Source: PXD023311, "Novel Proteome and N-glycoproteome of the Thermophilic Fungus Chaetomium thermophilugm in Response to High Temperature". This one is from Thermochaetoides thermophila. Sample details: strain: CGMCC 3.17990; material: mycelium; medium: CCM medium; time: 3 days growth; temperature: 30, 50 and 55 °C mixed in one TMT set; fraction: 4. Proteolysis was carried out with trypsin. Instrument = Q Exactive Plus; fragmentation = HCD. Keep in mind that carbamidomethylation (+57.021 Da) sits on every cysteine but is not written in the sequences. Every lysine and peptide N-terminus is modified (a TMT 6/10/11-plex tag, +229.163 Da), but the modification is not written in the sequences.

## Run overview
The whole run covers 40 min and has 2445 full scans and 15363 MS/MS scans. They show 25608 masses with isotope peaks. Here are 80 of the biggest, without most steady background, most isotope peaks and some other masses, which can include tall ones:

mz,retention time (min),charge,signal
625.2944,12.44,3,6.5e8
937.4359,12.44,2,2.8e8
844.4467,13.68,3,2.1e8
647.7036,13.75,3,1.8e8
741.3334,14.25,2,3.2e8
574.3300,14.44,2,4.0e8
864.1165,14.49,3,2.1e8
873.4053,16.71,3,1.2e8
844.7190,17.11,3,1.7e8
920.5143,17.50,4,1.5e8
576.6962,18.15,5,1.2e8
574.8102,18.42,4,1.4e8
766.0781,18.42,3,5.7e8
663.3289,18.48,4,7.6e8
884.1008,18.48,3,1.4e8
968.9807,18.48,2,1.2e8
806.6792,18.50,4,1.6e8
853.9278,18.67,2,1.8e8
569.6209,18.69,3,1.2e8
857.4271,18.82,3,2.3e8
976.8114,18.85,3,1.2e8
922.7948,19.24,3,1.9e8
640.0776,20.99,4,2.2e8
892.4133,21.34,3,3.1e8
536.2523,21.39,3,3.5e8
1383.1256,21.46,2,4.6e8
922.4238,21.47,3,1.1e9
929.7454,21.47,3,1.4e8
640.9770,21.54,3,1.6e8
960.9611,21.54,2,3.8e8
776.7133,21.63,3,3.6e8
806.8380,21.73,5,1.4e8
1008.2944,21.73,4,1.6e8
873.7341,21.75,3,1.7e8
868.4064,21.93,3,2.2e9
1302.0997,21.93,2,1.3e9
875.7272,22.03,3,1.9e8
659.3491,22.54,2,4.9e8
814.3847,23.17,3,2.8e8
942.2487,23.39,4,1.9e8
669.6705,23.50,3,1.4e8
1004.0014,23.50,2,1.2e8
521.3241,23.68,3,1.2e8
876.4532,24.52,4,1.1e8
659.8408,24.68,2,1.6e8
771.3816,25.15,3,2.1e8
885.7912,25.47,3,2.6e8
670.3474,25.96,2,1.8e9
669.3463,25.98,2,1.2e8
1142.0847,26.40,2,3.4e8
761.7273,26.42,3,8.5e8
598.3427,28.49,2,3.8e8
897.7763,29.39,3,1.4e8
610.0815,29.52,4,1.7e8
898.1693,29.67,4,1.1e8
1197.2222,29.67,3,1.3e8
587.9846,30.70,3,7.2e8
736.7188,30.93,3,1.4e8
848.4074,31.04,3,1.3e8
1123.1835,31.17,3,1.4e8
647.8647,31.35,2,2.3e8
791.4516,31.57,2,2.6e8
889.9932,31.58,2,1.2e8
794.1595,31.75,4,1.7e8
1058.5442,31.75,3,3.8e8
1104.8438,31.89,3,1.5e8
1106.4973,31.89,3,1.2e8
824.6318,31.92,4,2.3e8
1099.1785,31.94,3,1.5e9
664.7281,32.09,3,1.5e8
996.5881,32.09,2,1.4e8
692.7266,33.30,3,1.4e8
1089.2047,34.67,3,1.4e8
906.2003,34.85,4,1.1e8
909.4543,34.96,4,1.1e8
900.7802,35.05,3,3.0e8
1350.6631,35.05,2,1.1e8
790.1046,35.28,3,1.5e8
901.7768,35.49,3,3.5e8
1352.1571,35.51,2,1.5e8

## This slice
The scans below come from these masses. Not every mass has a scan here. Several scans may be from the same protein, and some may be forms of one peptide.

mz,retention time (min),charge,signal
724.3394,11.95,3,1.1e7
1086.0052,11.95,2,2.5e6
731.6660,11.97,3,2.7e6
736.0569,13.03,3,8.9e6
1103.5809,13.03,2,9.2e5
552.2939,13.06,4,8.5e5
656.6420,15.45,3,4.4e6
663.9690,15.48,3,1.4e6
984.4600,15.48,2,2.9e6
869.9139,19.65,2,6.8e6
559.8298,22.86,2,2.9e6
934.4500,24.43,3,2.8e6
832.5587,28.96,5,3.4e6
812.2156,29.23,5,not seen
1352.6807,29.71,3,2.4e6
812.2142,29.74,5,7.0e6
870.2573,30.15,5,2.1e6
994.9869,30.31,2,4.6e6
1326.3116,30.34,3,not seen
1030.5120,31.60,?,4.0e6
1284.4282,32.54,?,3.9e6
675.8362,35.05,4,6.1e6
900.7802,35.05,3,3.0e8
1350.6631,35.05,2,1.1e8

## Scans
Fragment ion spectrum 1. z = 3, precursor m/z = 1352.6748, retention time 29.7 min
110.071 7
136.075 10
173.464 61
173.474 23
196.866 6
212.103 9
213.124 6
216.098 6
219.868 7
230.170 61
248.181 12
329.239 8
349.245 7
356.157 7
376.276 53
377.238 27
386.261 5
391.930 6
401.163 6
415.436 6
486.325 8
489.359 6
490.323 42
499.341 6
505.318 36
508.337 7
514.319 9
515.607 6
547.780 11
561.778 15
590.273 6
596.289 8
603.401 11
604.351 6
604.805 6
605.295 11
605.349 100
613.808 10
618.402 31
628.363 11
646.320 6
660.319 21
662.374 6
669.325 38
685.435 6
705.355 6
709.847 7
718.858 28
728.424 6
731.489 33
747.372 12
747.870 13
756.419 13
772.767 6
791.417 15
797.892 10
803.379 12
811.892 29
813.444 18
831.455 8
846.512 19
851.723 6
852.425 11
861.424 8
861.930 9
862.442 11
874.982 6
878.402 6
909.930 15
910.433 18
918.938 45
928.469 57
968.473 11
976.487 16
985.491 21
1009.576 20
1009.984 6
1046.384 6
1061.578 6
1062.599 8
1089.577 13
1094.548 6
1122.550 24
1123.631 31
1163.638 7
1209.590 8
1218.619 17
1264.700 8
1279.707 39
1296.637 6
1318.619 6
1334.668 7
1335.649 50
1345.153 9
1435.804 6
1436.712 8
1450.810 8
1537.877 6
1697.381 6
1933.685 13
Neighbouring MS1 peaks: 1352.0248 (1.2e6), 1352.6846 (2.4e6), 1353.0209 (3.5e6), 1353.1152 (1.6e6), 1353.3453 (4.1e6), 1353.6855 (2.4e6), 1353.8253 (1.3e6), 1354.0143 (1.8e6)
Peak labels:
230.170 → intact tag
928.469 → b7
376.276 → y1
918.938 → b16++
1279.707 → y9
669.325 → b11++
505.318 → y2
731.489 → y4
618.402 → y3
1123.631 → y7
811.892 → b14++
718.858 → b12++
1122.550 → b9
985.491 → b8
660.319 → b11-H2O++
1009.576 → y6
846.512 → y5
910.433 → b16-NH3++
813.444 → b6
561.778 → b9++
909.930 → b16-H2O++
747.870 → b13++ isotope
756.419 → b5
747.372 → b13++
803.379 → b14-NH3++
605.295 → b10++
968.473 → b17++
628.363 → b4
852.425 → b15-H2O++
136.075 → imm Y
212.103 → int(PN)
861.930 → b15++ isotope
514.319 → b3
1436.712 → b12
329.239 → b1
486.325 → a3
596.289 → b10-H2O++
861.424 → b15++
1209.590 → b10
709.847 → b12-H2O++
110.071 → imm H
356.157 → int(GPNS)
1009.984 → b18-H2O++
728.424 → a5
216.098 → int(SQ)
386.261 → b2
Best match: VGQNQGN[+0.9840]GHSQVGEVDVTNTGPNSGIGVNYDIIEK, 99%
Protein: NmrA-like domain-containing protein (CTHT_0062230, G0SE31, Chaetomium thermophilum)

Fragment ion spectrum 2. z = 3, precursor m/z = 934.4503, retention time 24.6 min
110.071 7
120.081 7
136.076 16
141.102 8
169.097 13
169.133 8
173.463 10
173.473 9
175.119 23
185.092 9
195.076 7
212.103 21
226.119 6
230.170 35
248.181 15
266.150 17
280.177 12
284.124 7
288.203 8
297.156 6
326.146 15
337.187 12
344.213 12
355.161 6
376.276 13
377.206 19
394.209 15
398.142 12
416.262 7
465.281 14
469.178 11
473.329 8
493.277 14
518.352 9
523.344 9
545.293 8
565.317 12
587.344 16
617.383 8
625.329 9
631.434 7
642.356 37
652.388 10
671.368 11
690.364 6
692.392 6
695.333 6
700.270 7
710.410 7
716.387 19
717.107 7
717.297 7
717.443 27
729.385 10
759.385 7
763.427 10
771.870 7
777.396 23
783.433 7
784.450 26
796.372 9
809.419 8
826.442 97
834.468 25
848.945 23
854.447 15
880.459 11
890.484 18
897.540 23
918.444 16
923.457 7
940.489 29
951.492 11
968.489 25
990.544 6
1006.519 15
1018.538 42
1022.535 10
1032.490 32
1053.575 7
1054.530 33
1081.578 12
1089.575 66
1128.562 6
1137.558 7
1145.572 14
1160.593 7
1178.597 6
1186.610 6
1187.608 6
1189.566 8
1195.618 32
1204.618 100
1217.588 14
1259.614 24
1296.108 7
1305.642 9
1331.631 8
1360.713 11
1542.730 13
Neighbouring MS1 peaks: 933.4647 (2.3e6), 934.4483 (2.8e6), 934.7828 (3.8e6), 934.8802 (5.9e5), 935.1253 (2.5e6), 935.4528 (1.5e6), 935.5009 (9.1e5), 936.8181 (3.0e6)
Peak labels:
826.442 → y7
642.356 → y5
230.170 → intact tag
1054.530 → y9
1195.618 → b9-CH4SO
1032.490 → b7
940.489 → y8
968.489 → b7-CH4SO
1259.614 → b9
175.119 → y1
716.387 → b4
377.206 → b1
918.444 → b6
587.344 → b3
136.076 → imm Y
854.447 → b6-CH4SO
326.146 → int(NPN)
1145.572 → b8
1217.588 → y10
1542.730 → y13
1081.578 → b8-CH4SO
652.388 → b4-CH4SO
729.385 → y6
523.344 → b3-CH4SO
625.329 → y5-NH3
809.419 → y7-NH3
1331.631 → y11
288.203 → y2
771.870 → y13++
717.297 → int(PNNYNN)
923.457 → y8-NH3
416.262 → y3
355.161 → int(PEQ)
Best match: M[+15.9949]PIESDNLNPNNYNNPSPEQLR, 99%
Protein: RING-type E3 ubiquitin transferase (CTHT_0029990, G0S8I3, Chaetomium thermophilum)

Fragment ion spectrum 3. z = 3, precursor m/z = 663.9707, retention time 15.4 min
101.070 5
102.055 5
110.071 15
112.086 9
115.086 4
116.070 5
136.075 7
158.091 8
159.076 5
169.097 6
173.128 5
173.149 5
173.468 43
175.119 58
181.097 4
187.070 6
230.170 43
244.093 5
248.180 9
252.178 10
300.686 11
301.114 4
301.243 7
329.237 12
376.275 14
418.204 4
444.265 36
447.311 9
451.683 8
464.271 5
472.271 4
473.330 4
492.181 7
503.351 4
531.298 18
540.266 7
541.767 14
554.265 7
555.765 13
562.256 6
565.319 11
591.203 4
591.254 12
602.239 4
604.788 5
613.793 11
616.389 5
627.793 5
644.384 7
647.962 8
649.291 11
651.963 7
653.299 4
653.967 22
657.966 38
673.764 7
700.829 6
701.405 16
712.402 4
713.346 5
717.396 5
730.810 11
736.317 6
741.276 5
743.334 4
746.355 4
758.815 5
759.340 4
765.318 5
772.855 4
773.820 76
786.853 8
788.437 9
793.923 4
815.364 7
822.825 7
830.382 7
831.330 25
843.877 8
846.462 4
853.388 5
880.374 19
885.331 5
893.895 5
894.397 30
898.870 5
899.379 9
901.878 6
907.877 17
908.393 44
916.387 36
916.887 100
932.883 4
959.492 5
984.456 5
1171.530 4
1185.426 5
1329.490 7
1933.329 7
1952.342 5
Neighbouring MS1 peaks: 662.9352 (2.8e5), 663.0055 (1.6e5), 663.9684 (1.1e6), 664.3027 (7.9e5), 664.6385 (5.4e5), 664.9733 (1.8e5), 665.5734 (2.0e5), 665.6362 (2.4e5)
Peak labels:
773.820 → y18++
175.119 → y1
230.170 → intact tag
657.966 → precursor-H2O+++
444.265 → b2
831.330 → y19++
880.374 → y10
531.298 → b3
701.405 → b5
329.237 → b1
649.291 → y7
112.086 → imm R-NH3
788.437 → b6
158.091 → y1-NH3
301.243 → a1
673.764 → y16++
644.384 → b4
1329.490 → y16-NH3
822.825 → y19-NH3++
736.317 → y8
562.256 → y6
765.318 → y18-NH3++
102.055 → imm E
616.389 → a4
1185.426 → y14-NH3
244.093 → int(GGE)
959.492 → b9
181.097 → y3++
418.204 → y4
Best match: VDSIGSGGGEGSSSGSGGER, carrying a sodium ion in place of a proton (+21.982 Da) at an undetermined site, 90%
Protein: Putative thioredoxin protein (CTHT_0073130, G0SHR8, Chaetomium thermophilum)

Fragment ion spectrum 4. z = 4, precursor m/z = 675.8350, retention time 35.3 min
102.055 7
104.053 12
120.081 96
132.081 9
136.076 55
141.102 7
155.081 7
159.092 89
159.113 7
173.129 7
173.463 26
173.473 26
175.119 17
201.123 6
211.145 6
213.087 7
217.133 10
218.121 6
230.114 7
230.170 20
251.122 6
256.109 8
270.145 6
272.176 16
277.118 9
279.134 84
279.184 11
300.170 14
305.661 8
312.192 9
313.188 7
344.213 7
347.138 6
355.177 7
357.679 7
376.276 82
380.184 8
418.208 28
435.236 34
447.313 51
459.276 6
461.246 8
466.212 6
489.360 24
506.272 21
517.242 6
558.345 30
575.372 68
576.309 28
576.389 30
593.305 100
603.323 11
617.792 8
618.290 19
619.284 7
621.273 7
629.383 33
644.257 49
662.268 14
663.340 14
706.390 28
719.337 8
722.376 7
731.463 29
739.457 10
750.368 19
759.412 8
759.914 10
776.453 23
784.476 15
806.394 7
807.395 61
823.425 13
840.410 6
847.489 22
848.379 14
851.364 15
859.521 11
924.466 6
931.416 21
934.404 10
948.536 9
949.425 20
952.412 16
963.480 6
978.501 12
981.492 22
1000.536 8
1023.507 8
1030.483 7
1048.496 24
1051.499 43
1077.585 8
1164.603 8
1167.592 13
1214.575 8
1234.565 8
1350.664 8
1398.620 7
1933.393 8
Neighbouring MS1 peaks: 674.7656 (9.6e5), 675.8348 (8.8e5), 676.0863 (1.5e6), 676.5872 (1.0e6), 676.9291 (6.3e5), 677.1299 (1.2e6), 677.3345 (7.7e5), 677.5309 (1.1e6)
Peak labels:
593.305 → y5
159.092 → imm W
136.076 → imm Y
435.236 → y3
706.390 → y6
418.208 → y3-NH3
1048.496 → b7
981.492 → y17-NH3++
931.416 → b6-H2O
506.272 → y4
949.425 → b6
230.170 → intact tag
618.290 → b3
175.119 → y1
848.379 → b5
978.501 → y9
461.246 → y8++
1164.603 → y11
1234.565 → b8
719.337 → b4
102.055 → imm E
344.213 → b1
1030.483 → b7-H2O
218.121 → y3++
Best match: NNCTETVWLWSVGTNISAPYR picked at isotope +3, 99%
Protein: Bys1 family protein (CTHT_0027570, G0S763, Chaetomium thermophilum)

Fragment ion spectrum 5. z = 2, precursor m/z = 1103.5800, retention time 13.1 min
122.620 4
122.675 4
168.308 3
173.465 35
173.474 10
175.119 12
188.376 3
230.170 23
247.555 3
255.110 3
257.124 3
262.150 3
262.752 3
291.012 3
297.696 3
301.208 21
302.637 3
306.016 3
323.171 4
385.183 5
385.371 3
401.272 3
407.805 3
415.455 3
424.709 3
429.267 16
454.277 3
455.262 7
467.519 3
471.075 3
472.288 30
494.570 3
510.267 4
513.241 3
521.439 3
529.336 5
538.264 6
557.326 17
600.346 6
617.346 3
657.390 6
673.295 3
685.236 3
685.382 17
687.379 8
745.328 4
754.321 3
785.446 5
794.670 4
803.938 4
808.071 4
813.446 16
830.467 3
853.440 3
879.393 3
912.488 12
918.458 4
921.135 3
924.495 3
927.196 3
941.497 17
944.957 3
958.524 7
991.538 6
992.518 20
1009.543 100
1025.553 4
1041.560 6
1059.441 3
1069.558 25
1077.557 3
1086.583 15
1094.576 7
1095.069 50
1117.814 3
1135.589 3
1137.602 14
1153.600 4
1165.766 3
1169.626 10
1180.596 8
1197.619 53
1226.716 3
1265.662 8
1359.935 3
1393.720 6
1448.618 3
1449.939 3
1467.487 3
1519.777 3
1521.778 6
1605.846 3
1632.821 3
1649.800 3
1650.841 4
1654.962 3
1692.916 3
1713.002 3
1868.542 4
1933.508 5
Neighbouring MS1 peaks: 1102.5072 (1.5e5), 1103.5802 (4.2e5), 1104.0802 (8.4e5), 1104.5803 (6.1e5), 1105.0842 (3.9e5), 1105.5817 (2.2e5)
Peak labels:
1009.543 → y9
1197.619 → b8
1095.069 → precursor-NH3++
472.288 → y4
1069.558 → b7
230.170 → intact tag
301.208 → b1
992.518 → y9-NH3
685.382 → b4
941.497 → b6
557.326 → b3
813.446 → b5
429.267 → b2
1137.602 → y10
912.488 → y8
175.119 → y1
1169.626 → a8
687.379 → y6
1265.662 → y11
1180.596 → b8-NH3
455.262 → y4-NH3
1094.576 → precursor-H2O++
1521.778 → y13
657.390 → a4
1393.720 → y12
1041.560 → a7
991.538 → y9-H2O
538.264 → int(PPQSQ)
600.346 → y5
785.446 → a5
385.183 → int(QQQ)
323.171 → int(QPP)
1519.777 → b11
257.124 → int(QQ)
454.277 → y4-H2O
513.241 → int(QQQQ)
262.150 → y2
401.272 → a2
1632.821 → y14-NH3
Best match: AQQQQQQQPPQSQPLSR, 99%
Protein: Putative spindle pole body component alp6 protein (CTHT_0063320, G0SED1, Chaetomium thermophilum)

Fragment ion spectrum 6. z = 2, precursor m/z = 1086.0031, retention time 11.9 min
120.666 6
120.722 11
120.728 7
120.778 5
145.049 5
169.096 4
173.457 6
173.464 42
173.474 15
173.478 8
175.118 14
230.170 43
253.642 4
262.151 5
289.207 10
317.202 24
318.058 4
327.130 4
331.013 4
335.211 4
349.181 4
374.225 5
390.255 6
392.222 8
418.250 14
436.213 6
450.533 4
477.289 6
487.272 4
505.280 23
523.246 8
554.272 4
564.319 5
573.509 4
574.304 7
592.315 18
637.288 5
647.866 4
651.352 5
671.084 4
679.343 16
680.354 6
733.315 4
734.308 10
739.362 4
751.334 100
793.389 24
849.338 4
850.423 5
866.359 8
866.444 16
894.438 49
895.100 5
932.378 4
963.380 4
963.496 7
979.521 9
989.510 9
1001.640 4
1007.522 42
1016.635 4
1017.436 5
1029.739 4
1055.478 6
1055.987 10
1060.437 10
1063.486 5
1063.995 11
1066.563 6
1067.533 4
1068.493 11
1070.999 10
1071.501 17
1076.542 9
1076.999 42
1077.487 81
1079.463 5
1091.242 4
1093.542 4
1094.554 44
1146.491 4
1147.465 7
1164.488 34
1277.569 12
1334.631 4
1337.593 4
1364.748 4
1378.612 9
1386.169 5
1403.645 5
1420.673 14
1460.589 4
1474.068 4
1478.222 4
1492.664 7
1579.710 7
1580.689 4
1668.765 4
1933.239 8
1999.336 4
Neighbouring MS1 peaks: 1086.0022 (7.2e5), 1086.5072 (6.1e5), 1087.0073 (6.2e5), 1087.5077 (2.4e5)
Peak labels:
751.334 → y7
1077.487 → precursor-NH3++
894.438 → b7
1094.554 → b9
230.170 → intact tag
1076.999 → precursor-H2O++
1007.522 → b8
1164.488 → y11
317.202 → b1
793.389 → b6
505.280 → b3
592.315 → b4
679.343 → b5
866.444 → a7
418.250 → b2
1420.673 → b12
175.118 → y1
1277.569 → y12
1060.437 → y10-NH3
734.308 → y7-NH3
289.207 → a1
979.521 → a8
989.510 → b8-H2O
1076.542 → b9-H2O
1378.612 → y13
523.246 → y5
866.359 → y8
1147.465 → y11-NH3
1579.710 → y15
1492.664 → y14
574.304 → b4-H2O
390.255 → a2
477.289 → a3
1066.563 → a9
436.213 → y4
637.288 → y6
1403.645 → b12-NH3
651.352 → a5
564.319 → a4
262.151 → y2
733.315 → y7-H2O
963.380 → y9-NH3
849.338 → y8-NH3
349.181 → y3
327.130 → int(PND)
487.272 → b3-H2O
Best match: STSSSNTLSPNDNNSSSSR, 99%
Protein: RING-type E3 ubiquitin transferase (CTHT_0029990, G0S8I3, Chaetomium thermophilum)

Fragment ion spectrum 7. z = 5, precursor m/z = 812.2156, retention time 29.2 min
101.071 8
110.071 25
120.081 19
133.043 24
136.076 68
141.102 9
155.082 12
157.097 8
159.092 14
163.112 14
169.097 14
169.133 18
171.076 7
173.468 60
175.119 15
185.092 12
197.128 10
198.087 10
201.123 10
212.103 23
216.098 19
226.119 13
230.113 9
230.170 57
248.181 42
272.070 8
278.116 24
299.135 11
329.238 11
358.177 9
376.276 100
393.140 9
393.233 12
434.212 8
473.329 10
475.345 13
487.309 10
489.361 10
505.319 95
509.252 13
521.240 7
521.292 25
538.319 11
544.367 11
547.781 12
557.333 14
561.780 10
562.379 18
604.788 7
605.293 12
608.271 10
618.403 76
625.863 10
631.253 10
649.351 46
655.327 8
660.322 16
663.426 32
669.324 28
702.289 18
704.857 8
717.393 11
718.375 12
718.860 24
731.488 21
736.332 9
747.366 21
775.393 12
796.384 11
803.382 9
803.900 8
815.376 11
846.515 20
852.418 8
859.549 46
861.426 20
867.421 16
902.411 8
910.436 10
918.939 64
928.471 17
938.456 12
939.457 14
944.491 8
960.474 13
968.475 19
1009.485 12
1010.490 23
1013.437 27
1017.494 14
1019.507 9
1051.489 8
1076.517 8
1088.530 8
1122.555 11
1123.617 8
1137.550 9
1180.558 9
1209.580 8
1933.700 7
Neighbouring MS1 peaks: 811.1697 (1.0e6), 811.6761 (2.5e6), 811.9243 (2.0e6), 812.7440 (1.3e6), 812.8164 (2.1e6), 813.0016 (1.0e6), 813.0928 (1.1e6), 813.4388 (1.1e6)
Relative to scan 1, the neutral mass is about 1.04 Da heavier. Shared peaks include scan 1's b16++, b17++, y1, y2, y3, y4, y5 and y7.
Peak labels:
376.276 → y1
505.319 → y2
618.403 → y3
136.076 → imm Y
918.939 → b16++
230.170 → intact tag
669.324 → b11++
110.071 → imm H
718.860 → b12++
278.116 → int(NY)
212.103 → int(PN)
1010.490 → b18-NH3++
747.366 → b13++
731.488 → y4
861.426 → b15++
846.515 → y5
968.475 → b17++
216.098 → int(SQ)
928.471 → b7
660.322 → b11-H2O++
155.082 → int(GP)
605.293 → b10++
329.238 → b1
1122.555 → b9
299.135 → int(PNS)
201.123 → int(VT)
487.309 → y2-H2O
198.087 → int(SQ-H2O)
910.436 → b16-NH3++
561.780 → b9++
803.382 → b14-NH3++
393.140 → int(NYD)
1076.517 → b19++
157.097 → int(VG)
101.071 → imm Q
1123.617 → y7
852.418 → b15-H2O++
1209.580 → b10
Best match: VGQNQGN[+0.9840]GHSQVGEVDVTN[+0.9840]TGPNSGIGVNYDIIEK, 55%; VGQNQGN[+0.9840]GHSQVGEVDVTNTGPN[+0.9840]SGIGVNYDIIEK, 15%; VGQNQ[+0.9840]GNGHSQVGEVDVTNTGPNSGIGVNYDIIEK picked at isotope +1, 10%; VGQN[+0.9840]QGNGHSQVGEVDVTN[+0.9840]TGPNSGIGVNYDIIEK, 5%
Protein: NmrA-like domain-containing protein (CTHT_0062230, G0SE31, Chaetomium thermophilum)

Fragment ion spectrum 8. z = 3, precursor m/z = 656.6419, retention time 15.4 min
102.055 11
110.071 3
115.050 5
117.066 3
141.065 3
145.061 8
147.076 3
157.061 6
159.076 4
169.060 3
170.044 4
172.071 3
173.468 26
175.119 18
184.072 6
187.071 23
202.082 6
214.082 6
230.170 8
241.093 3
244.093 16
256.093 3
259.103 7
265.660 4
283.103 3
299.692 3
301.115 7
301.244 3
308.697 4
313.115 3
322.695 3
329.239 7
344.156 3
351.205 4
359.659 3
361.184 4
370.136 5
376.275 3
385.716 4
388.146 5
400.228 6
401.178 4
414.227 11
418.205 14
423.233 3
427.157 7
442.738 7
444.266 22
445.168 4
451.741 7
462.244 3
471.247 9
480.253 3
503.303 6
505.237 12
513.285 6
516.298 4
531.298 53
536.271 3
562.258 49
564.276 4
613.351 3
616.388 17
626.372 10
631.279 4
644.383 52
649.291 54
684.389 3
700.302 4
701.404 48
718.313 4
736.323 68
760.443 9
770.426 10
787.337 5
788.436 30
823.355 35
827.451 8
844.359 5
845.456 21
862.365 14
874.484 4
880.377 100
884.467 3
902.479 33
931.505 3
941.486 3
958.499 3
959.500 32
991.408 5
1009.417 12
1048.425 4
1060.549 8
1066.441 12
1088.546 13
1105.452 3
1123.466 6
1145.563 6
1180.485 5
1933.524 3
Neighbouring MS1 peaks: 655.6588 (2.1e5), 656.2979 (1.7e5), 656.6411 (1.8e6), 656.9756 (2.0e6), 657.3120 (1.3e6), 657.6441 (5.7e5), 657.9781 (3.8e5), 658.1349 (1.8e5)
Against scan 3, this peptide measures about 21.99 Da lighter. Shared peaks include that scan's b6, b9, y1, y4, y6, y7, y8 and y10.
Peak labels:
880.377 → y10
736.323 → y8
649.291 → y7
531.298 → b3
644.383 → b4
562.258 → y6
701.404 → b5
823.355 → y9
902.479 → b8
959.500 → b9
788.436 → b6
187.071 → int(GE)
444.266 → b2
845.456 → b7
175.119 → y1
616.388 → a4
244.093 → int(GGE)
418.205 → y4
862.365 → y10-H2O
1088.546 → b10
1066.441 → y12
1009.417 → y11
505.237 → y5
102.055 → imm E
626.372 → b4-H2O
770.426 → b6-H2O
760.443 → a6
1060.549 → a10
230.170 → intact tag
827.451 → b7-H2O
145.061 → int(GS)
301.115 → int(GGGE)
329.239 → b1
259.103 → int(GSGG)
1145.563 → b11
184.072 → int(GSG-H2O)
1123.466 → y13
503.303 → a3
513.285 → b3-H2O
202.082 → int(GSG)
115.050 → int(GG)
991.408 → y11-H2O
1180.485 → y14
718.313 → y8-H2O
361.184 → y3
874.484 → a8
631.279 → y7-H2O
401.178 → y4-NH3
1048.425 → y12-H2O
159.076 → int(GE-CO)
344.156 → y3-NH3
117.066 → int(GS-CO)
931.505 → a9
172.071 → int(GGG)
359.659 → y8-H2O++
884.467 → b8-H2O
1105.452 → y13-H2O
301.244 → a1
941.486 → b9-H2O
169.060 → int(GE-H2O)
Best match: VDSIGSGGGEGSSSGSGGER, 99%
Protein: Putative thioredoxin protein (CTHT_0073130, G0SHR8, Chaetomium thermophilum)

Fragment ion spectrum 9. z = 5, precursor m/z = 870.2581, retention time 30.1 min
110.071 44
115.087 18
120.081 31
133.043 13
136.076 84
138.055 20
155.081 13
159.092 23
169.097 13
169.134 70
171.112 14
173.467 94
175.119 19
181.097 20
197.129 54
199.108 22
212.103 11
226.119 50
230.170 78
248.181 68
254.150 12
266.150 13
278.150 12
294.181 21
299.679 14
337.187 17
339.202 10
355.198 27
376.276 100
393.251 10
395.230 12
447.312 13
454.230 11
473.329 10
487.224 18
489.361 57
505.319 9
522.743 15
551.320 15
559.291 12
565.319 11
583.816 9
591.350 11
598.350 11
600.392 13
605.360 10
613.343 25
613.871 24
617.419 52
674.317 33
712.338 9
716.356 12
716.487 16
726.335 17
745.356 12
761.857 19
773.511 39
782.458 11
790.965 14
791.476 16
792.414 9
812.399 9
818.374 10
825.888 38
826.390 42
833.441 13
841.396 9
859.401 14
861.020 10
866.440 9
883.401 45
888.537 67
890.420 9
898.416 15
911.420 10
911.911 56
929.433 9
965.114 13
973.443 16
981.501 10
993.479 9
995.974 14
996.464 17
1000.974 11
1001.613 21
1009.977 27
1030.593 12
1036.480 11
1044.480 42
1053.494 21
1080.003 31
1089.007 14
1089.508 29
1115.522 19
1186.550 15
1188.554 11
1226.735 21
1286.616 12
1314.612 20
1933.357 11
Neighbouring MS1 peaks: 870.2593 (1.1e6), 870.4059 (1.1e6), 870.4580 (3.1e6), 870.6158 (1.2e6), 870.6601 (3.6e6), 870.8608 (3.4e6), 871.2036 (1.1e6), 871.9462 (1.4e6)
Peak labels:
376.276 → y1
230.170 → intact tag
169.134 → int(PV-CO)
888.537 → y6
489.361 → y2
911.911 → b16++
197.129 → int(PV)
617.419 → y3
226.119 → int(PQ)
883.401 → b15++
110.071 → imm H
826.390 → b14++ isotope
1044.480 → b8
773.511 → y5
825.888 → b14++
674.317 → b4
1080.003 → b20-H2O++
1089.508 → b20++ isotope
355.198 → int(PVSA)
1009.977 → b18++
613.871 → y9++
199.108 → int(PT)
1226.735 → y9
1053.494 → b19++
1001.613 → y7
294.181 → int(PVP)
181.097 → int(PT-H2O)
1314.612 → b11
761.857 → b13++
1115.522 → b9
726.335 → b12++
716.487 → y4
973.443 → b7
551.320 → int(PVPVGT)
1186.550 → b10
171.112 → int(PT-CO)
790.965 → y13++
859.401 → b6
1089.007 → b20++
169.097 → int(AP)
600.392 → y3-NH3
155.081 → int(GP)
1286.616 → a11
395.230 → int(PTPV)
559.291 → b3
745.356 → b5
254.150 → int(GPV)
454.230 → int(PQLN[+0.9840])
591.350 → int(PTPVPV)
1000.974 → b18-H2O++
782.458 → y13-NH3++
393.251 → int(PVPV)
605.360 → y9-NH3++
339.202 → int(PQL)
841.396 → b6-H2O
Best match: AEEDANNAAAQHAQN[+0.9840]GPVSAPTPVPVPVGTPQLN[+0.9840]GVQLK, 98%
Protein: LIM-domain binding protein-domain-containing protein (CTHT_0004980, G0RY08, Chaetomium thermophilum)

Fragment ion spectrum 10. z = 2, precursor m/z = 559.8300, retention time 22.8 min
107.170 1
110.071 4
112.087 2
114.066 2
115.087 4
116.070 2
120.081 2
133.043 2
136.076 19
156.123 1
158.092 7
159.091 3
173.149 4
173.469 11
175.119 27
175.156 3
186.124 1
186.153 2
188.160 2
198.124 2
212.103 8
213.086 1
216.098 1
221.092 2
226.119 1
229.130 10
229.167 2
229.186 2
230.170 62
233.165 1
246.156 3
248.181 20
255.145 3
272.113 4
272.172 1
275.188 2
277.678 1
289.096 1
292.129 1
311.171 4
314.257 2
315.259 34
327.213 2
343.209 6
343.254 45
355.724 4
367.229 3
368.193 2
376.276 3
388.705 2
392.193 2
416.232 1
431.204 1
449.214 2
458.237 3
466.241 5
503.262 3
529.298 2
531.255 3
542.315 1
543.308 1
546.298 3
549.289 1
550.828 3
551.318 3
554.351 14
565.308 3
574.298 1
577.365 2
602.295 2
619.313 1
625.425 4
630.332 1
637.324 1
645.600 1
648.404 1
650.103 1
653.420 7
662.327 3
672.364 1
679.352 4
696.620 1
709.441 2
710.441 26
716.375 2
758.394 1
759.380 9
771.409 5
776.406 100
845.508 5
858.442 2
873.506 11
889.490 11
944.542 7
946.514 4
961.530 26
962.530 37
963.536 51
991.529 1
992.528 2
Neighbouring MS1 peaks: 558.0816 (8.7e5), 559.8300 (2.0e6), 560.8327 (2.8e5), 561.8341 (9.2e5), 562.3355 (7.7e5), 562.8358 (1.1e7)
Peak labels:
776.406 → y7
230.170 → intact tag
343.254 → b1
315.259 → a1
175.119 → y1
710.441 → b5
136.076 → imm Y
554.351 → b3
873.506 → b6
229.130 → y2-NH3
759.380 → y7-NH3
212.103 → int(PN)
158.092 → y1-NH3
653.420 → b4
944.542 → b7
845.508 → a6
466.241 → y4
679.352 → y6
625.425 → a4
311.171 → int(PNV)
662.327 → y6-NH3
550.828 → precursor-H2O++
531.255 → int(PNVGY)
565.308 → y5
551.318 → precursor-NH3++
246.156 → y2
112.087 → imm R-NH3
368.193 → int(PNVG)
602.295 → int(PNVGYA)
388.705 → y7++
221.092 → int(GY)
449.214 → y4-NH3
392.193 → y3-NH3
292.129 → int(GYA)
Best match: LPNVGYAR, 99%
Protein: Bys1 family protein (CTHT_0027570, G0S763, Chaetomium thermophilum)

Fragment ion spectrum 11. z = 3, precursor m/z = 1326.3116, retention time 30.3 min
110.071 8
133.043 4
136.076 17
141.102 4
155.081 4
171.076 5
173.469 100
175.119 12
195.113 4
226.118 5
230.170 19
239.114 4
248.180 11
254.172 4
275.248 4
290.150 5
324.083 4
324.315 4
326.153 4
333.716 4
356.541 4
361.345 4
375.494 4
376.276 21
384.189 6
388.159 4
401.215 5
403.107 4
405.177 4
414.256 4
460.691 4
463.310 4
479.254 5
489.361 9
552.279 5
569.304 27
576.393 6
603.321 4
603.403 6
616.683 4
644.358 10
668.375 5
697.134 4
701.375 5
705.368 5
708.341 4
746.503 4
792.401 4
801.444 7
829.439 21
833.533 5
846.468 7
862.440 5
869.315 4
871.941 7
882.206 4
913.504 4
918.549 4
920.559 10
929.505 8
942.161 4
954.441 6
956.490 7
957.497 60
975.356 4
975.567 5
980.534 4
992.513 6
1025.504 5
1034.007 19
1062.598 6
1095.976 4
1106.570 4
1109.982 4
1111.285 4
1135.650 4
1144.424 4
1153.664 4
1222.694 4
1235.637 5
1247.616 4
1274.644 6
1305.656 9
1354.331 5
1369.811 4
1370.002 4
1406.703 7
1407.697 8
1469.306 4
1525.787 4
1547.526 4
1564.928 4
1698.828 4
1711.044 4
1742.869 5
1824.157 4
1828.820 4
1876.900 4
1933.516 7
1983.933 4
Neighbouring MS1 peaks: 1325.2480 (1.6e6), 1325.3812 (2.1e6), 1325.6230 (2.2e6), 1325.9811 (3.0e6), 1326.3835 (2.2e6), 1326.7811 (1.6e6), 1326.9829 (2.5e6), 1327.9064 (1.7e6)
Peak labels:
957.497 → b8
569.304 → y5
829.439 → b7
230.170 → intact tag
1034.007 → y19++
136.076 → imm Y
175.119 → y1
644.358 → b5
1305.656 → y12
929.505 → a8
110.071 → imm H
1407.697 → y13 isotope
1406.703 → y13
801.444 → a7
384.189 → y3-NH3
1274.644 → b11
401.215 → y3
701.375 → b6
862.440 → y16-H2O++
1025.504 → y19-NH3++
668.375 → y6
552.279 → y5-NH3
326.153 → int(PPM)
405.177 → int(PGYS)
1106.570 → y10
Best match: TAGGQGQQPGYSSYLNAPPMPTHTAQSGFFVPAPER picked at isotope +1, 55%; TAGGQGQQPGYSSYLN[+0.9840]APPMPTHTAQSGFFVPAPER, 35%
Deamidation and a 13C precursor both add about 1 Da.
Protein: non-specific serine/threonine protein kinase (CTHT_0034970, G0S6N1, Chaetomium thermophilum)

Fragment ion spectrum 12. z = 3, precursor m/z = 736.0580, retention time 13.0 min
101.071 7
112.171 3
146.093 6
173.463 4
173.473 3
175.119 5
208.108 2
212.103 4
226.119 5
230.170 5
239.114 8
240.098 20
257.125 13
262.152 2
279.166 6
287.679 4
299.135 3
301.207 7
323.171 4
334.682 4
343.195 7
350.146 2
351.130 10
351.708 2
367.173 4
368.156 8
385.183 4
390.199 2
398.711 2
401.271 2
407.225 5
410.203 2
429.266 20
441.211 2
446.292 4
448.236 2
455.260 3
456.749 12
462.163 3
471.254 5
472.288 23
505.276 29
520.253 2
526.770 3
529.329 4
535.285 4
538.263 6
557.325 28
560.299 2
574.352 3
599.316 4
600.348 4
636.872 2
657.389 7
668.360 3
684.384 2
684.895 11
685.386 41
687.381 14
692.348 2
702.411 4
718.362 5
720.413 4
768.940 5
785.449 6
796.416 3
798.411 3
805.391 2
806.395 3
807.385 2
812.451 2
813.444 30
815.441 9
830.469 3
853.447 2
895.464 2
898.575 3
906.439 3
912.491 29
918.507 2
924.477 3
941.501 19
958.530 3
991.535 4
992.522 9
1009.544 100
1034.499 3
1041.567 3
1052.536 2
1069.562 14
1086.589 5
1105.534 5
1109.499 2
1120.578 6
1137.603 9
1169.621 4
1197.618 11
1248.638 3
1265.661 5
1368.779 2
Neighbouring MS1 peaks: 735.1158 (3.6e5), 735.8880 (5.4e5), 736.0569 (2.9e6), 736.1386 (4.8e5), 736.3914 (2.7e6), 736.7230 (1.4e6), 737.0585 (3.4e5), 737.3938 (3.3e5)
Same neutral mass as scan 5, at another charge and at about the same time. Recurring here: that scan's y2, y4, y5, y6, y8, y9, y10 and y11.
Peak labels:
1009.544 → y9
685.386 → b4
813.444 → b5
912.491 → y8
505.276 → y9++
557.325 → b3
472.288 → y4
429.266 → b2
941.501 → b6
687.381 → y6
1069.562 → b7
257.125 → int(QQ)
456.749 → y8++
1197.618 → b8
1137.603 → y10
992.522 → y9-NH3
815.441 → y7
301.207 → b1
101.071 → imm Q
657.389 → a4
785.449 → a5
1120.578 → y10-NH3
538.263 → int(PPQSQ)
175.119 → y1
1265.661 → y11
230.170 → intact tag
226.119 → int(QP)
1169.621 → a8
529.329 → a3
385.183 → int(QQQ)
600.348 → y5
991.535 → y9-H2O
323.171 → int(QPP)
1041.567 → a7
924.477 → b6-NH3
455.260 → y4-NH3
798.411 → y7-NH3
1248.638 → y11-NH3
668.360 → b4-NH3
796.416 → b5-NH3
895.464 → y8-NH3
1052.536 → b7-NH3
410.203 → int(PPQS)
262.152 → y2
441.211 → int(PQSQ)
401.271 → a2
560.299 → y10-H2O++
448.236 → y8-NH3++
Best match: AQQQQQQQPPQSQPLSR, 99%
Protein: Putative spindle pole body component alp6 protein (CTHT_0063320, G0SED1, Chaetomium thermophilum)

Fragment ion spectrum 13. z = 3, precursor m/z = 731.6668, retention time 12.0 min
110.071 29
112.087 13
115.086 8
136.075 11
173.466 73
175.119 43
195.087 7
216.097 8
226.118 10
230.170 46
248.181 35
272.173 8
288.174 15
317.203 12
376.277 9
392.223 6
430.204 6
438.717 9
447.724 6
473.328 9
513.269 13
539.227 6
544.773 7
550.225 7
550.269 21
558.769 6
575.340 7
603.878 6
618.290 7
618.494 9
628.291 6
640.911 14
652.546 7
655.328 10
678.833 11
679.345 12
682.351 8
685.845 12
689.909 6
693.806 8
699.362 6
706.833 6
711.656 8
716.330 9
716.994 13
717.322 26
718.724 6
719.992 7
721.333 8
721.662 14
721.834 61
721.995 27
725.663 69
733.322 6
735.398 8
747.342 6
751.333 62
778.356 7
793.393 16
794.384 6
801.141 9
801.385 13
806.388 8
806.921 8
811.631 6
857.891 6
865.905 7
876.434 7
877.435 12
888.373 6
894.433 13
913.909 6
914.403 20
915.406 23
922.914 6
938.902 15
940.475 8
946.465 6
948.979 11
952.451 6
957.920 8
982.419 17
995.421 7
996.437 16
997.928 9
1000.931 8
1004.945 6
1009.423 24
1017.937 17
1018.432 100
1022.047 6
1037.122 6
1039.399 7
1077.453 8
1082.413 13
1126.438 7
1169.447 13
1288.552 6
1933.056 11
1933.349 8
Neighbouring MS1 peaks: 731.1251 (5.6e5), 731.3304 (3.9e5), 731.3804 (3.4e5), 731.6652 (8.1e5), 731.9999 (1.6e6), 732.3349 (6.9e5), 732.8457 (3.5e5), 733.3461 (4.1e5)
Peak labels:
725.663 → precursor-H2O+++
751.333 → y7
230.170 → intact tag
175.119 → y1
793.393 → b6
938.902 → y18++
112.087 → imm R-NH3
1169.447 → y11-NH3
894.433 → b7
1082.413 → y10-NH3
317.203 → b1
679.345 → b5
876.434 → b7-H2O
550.225 → y10++
733.322 → y7-H2O
888.373 → y17++
Best match: STSSSNTLSPNDNNSSSSR + a sodium ion in place of a proton (+21.982 Da) (site open), 40%; other, 60%
Protein: RING-type E3 ubiquitin transferase (CTHT_0029990, G0S8I3, Chaetomium thermophilum), if the peptide is right

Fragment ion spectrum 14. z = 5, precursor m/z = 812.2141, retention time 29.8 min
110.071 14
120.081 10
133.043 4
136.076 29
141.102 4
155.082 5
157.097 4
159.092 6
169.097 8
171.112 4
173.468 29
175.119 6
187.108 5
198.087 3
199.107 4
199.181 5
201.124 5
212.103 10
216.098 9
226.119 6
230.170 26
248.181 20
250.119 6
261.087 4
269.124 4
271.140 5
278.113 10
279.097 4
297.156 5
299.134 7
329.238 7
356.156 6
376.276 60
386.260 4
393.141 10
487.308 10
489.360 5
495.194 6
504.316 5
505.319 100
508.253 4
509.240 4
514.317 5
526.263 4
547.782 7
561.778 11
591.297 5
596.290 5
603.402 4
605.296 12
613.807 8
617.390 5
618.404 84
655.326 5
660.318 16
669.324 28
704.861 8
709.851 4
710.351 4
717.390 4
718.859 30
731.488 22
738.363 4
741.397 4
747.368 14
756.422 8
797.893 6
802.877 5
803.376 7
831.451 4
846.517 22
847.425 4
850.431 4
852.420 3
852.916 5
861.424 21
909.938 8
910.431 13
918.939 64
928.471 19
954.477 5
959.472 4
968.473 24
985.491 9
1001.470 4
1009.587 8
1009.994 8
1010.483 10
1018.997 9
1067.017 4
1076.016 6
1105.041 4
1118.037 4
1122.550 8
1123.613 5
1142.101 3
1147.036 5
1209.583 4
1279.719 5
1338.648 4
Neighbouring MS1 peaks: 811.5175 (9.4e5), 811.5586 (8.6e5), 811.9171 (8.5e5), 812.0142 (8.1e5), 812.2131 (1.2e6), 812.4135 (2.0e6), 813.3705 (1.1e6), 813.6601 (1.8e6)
Peak labels:
505.319 → y2
618.404 → y3
918.939 → b16++
376.276 → y1
718.859 → b12++
136.076 → imm Y
669.324 → b11++
230.170 → intact tag
968.473 → b17++
846.517 → y5
731.488 → y4
861.424 → b15++
928.471 → b7
660.318 → b11-H2O++
747.368 → b13++
110.071 → imm H
910.431 → b16-NH3++
605.296 → b10++
561.778 → b9++
393.141 → int(NYD)
212.103 → int(PN)
1010.483 → b18-NH3++
487.308 → y2-H2O
278.113 → int(NY)
985.491 → b8
1018.997 → b18++
216.098 → int(SQ)
909.938 → b16-H2O++
1122.550 → b9
1009.587 → y6
1009.994 → b18-H2O++
756.422 → b5
299.134 → int(PNS)
329.238 → b1
803.376 → b14-NH3++
356.156 → int(GPNS)
1076.016 → b19++
250.119 → int(NY-CO)
852.916 → b15-NH3++
1279.719 → y9
271.140 → int(GVN)
201.124 → int(VT)
1123.613 → y7
155.082 → int(GP)
514.317 → b3
596.290 → b10-H2O++
710.351 → b12-NH3++
157.097 → int(VG)
171.112 → int(GI)
526.263 → int(PNSGIG)
1118.037 → b20-NH3++
738.363 → b13-H2O++
959.472 → b17-H2O++
709.851 → b12-H2O++
269.124 → int(GPN)
1209.583 → b10
1067.017 → b19-H2O++
386.260 → b2
279.097 → int(YD)
198.087 → int(SQ-H2O)
852.420 → b15-H2O++
Best match: VGQNQGN[+0.9840]GHSQVGEVDVTNTGPNSGIGVNYDIIEK picked at isotope +1, 80%; VGQNQGN[+0.9840]GHSQVGEVDVTNTGPN[+0.9840]SGIGVNYDIIEK, 5%
Deamidation and a 13C precursor both add about 1 Da.
Protein: NmrA-like domain-containing protein (CTHT_0062230, G0SE31, Chaetomium thermophilum)

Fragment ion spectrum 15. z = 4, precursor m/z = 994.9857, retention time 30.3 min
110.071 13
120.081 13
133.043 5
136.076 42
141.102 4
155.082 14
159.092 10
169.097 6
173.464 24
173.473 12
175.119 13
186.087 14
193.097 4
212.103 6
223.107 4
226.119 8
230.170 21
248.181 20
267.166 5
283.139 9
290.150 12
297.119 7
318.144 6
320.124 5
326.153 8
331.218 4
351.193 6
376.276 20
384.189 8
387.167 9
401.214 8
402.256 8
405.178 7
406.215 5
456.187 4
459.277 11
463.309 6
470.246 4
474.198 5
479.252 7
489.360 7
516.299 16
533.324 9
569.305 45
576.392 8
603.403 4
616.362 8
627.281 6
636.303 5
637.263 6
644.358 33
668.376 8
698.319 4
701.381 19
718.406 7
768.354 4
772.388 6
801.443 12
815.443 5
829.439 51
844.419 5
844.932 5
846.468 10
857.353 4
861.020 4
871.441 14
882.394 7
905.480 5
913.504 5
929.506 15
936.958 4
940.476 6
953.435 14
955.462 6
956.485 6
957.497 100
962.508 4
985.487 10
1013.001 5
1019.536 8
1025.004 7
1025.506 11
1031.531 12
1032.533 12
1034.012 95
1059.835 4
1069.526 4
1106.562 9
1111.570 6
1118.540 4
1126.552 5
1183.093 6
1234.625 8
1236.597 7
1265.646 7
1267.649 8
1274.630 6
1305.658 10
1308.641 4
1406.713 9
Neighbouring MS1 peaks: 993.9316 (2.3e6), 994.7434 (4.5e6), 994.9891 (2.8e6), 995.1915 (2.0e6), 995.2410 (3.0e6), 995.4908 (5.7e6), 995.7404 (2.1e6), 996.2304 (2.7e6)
Peak labels:
957.497 → b8
1034.012 → y19++
829.439 → b7
569.305 → y5
136.076 → imm Y
644.358 → b5
230.170 → intact tag
701.381 → b6
516.299 → b4
929.506 → a8
871.441 → y16++
155.082 → int(PG)
186.087 → int(GQ)
120.081 → imm F
175.119 → y1
110.071 → imm H
801.443 → a7
459.277 → b3
1025.506 → y19-NH3++
985.487 → y18++
1305.658 → y12
1106.562 → y10
1406.713 → y13
283.139 → int(QPG)
226.119 → int(QP)
1019.536 → y9
1234.625 → y11
402.256 → b2
668.376 → y6
401.214 → y3
616.362 → a5
326.153 → int(PPM)
384.189 → y3-NH3
1025.004 → y19-H2O++
405.178 → int(PGYS)
1111.570 → b10
318.144 → int(PGY)
1274.630 → b11
169.097 → int(AP)
940.476 → b8-NH3
772.388 → y14++
1183.093 → y22++
815.443 → y7
1126.552 → y21++
141.102 → int(AP-CO)
962.508 → y8
331.218 → b1
936.958 → y17++
1069.526 → y20++
Best match: TAGGQGQQPGYSSYLNAPPMPTHTAQSGFFVPAPER picked at isotope +1, 95%
Protein: non-specific serine/threonine protein kinase (CTHT_0034970, G0S6N1, Chaetomium thermophilum)

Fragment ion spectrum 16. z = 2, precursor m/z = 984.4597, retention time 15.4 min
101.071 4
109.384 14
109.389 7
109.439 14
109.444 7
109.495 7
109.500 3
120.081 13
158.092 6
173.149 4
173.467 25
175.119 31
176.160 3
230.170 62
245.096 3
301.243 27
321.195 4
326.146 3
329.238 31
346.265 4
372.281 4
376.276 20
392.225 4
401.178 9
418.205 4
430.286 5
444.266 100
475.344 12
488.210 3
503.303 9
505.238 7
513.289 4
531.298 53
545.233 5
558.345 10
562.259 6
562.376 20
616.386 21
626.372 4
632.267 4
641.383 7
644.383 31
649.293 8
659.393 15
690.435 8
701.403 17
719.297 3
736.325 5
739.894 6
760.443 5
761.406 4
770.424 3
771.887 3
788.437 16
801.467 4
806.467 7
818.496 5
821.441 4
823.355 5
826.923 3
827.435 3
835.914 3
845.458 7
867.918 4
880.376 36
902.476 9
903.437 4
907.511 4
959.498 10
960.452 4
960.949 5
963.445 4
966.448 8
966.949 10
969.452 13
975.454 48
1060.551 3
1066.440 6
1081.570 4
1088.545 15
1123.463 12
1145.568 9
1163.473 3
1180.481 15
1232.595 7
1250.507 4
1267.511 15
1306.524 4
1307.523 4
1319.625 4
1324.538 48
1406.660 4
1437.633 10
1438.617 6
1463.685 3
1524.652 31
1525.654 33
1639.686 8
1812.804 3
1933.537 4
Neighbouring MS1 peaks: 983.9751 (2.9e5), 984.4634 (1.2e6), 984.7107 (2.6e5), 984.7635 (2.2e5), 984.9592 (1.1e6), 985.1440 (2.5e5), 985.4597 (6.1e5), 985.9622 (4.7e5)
The same neutral mass as scan 8, in a different charge state and at about the same time. Shared peaks include scan 8's y6, y7, y8, y9, y10, y12, y13 and y14.
Peak labels:
444.266 → b2
230.170 → intact tag
531.298 → b3
975.454 → precursor-H2O++
1324.538 → y16
880.376 → y10
1525.654 → y18 isotope
1524.652 → y18
175.119 → y1
329.238 → b1
644.383 → b4
301.243 → a1
616.386 → a4
701.403 → b5
788.437 → b6
1180.481 → y14
1088.545 → b10
1267.511 → y15
1123.463 → y13
959.498 → b9
1437.633 → y17
503.303 → a3
902.476 → b8
1145.568 → b11
401.178 → y4-NH3
1639.686 → y19
649.293 → y7
845.458 → b7
1232.595 → b12
505.238 → y5
1066.440 → y12
158.092 → y1-NH3
562.259 → y6
545.233 → y6-NH3
736.325 → y8
760.443 → a6
823.355 → y9
1319.625 → b13
1307.523 → y16-NH3
418.205 → y4
626.372 → b4-H2O
513.289 → b3-H2O
1306.524 → y16-H2O
1406.660 → b14
632.267 → y7-NH3
488.210 → y5-NH3
1060.551 → a10
770.424 → b6-H2O
1463.685 → b15
719.297 → y8-NH3
Best match: VDSIGSGGGEGSSSGSGGER, 99%
Protein: Putative thioredoxin protein (CTHT_0073130, G0SHR8, Chaetomium thermophilum)

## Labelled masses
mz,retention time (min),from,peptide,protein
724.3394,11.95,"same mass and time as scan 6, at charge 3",STSSSNTLSPNDNNSSSSR,RING-type E3 ubiquitin transferase (G0S8I3)
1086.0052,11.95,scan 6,STSSSNTLSPNDNNSSSSR,RING-type E3 ubiquitin transferase (G0S8I3)
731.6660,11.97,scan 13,"STSSSNTLSPNDNNSSSSR, carrying a sodium ion in place of a proton (+21.982 Da) at an undetermined site (only a guess)","RING-type E3 ubiquitin transferase (G0S8I3), if the peptide is right"
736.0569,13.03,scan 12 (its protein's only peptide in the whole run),AQQQQQQQPPQSQPLSR,Putative spindle pole body component alp6 protein (G0SED1) (rests on one peptide)
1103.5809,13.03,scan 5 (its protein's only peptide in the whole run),AQQQQQQQPPQSQPLSR,Putative spindle pole body component alp6 protein (G0SED1) (rests on one peptide)
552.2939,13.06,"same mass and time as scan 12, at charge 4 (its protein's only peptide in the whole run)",AQQQQQQQPPQSQPLSR,Putative spindle pole body component alp6 protein (G0SED1) (rests on one peptide)
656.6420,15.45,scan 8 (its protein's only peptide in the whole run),VDSIGSGGGEGSSSGSGGER,Putative thioredoxin protein (G0SHR8) (rests on one peptide)
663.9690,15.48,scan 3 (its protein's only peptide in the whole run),VDSIGSGGGEGSSSGSGGER + a sodium ion in place of a proton (+21.982 Da) (site open),Putative thioredoxin protein (G0SHR8) (rests on one peptide)
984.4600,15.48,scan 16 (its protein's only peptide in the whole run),VDSIGSGGGEGSSSGSGGER,Putative thioredoxin protein (G0SHR8) (rests on one peptide)
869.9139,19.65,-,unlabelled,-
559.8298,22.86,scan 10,LPNVGYAR,Bys1 family protein (G0S763)
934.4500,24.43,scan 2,M[+15.9949]PIESDNLNPNNYNNPSPEQLR,RING-type E3 ubiquitin transferase (G0S8I3)
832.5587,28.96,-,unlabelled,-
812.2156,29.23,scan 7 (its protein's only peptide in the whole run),VGQNQGN[+0.9840]GHSQVGEVDVTN[+0.9840]TGPNSGIGVNYDIIEK (modification uncertain),NmrA-like domain-containing protein (G0SE31) (rests on one peptide)
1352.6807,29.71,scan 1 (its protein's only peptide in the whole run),VGQNQGN[+0.9840]GHSQVGEVDVTNTGPNSGIGVNYDIIEK,NmrA-like domain-containing protein (G0SE31) (rests on one peptide)
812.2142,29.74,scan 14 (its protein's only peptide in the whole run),VGQNQGN[+0.9840]GHSQVGEVDVTNTGPNSGIGVNYDIIEK picked at isotope +1 (uncertain),NmrA-like domain-containing protein (G0SE31) (rests on one peptide)
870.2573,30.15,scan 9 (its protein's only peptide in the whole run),AEEDANNAAAQHAQN[+0.9840]GPVSAPTPVPVPVGTPQLN[+0.9840]GVQLK,LIM-domain binding protein-domain-containing protein (G0RY08) (rests on one peptide)
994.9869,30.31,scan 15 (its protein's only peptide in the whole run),TAGGQGQQPGYSSYLNAPPMPTHTAQSGFFVPAPER picked at isotope +1,non-specific serine/threonine protein kinase (G0S6N1) (rests on one peptide)
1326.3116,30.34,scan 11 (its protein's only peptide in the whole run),TAGGQGQQPGYSSYLNAPPMPTHTAQSGFFVPAPER picked at isotope +1 (uncertain),non-specific serine/threonine protein kinase (G0S6N1) (rests on one peptide)
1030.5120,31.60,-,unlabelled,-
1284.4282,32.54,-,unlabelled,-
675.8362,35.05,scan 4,NNCTETVWLWSVGTNISAPYR picked at isotope +3,Bys1 family protein (G0S763)
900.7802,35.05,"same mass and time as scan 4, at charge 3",NNCTETVWLWSVGTNISAPYR picked at isotope +3,Bys1 family protein (G0S763)
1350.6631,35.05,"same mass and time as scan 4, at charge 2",NNCTETVWLWSVGTNISAPYR picked at isotope +3,Bys1 family protein (G0S763)

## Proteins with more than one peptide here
- Scans 2 and 6: 2 peptides of RING-type E3 ubiquitin transferase (CTHT_0029990, G0S8I3, Chaetomium thermophilum). These scans cover residues 458-479 and 494-512 of its 637 residues. Scan 13 may belong here too.
- Scans 4 and 10: 2 peptides of Bys1 family protein (CTHT_0027570, G0S763, Chaetomium thermophilum). These scans cover residues 17-24 and 27-47 of its 155 residues.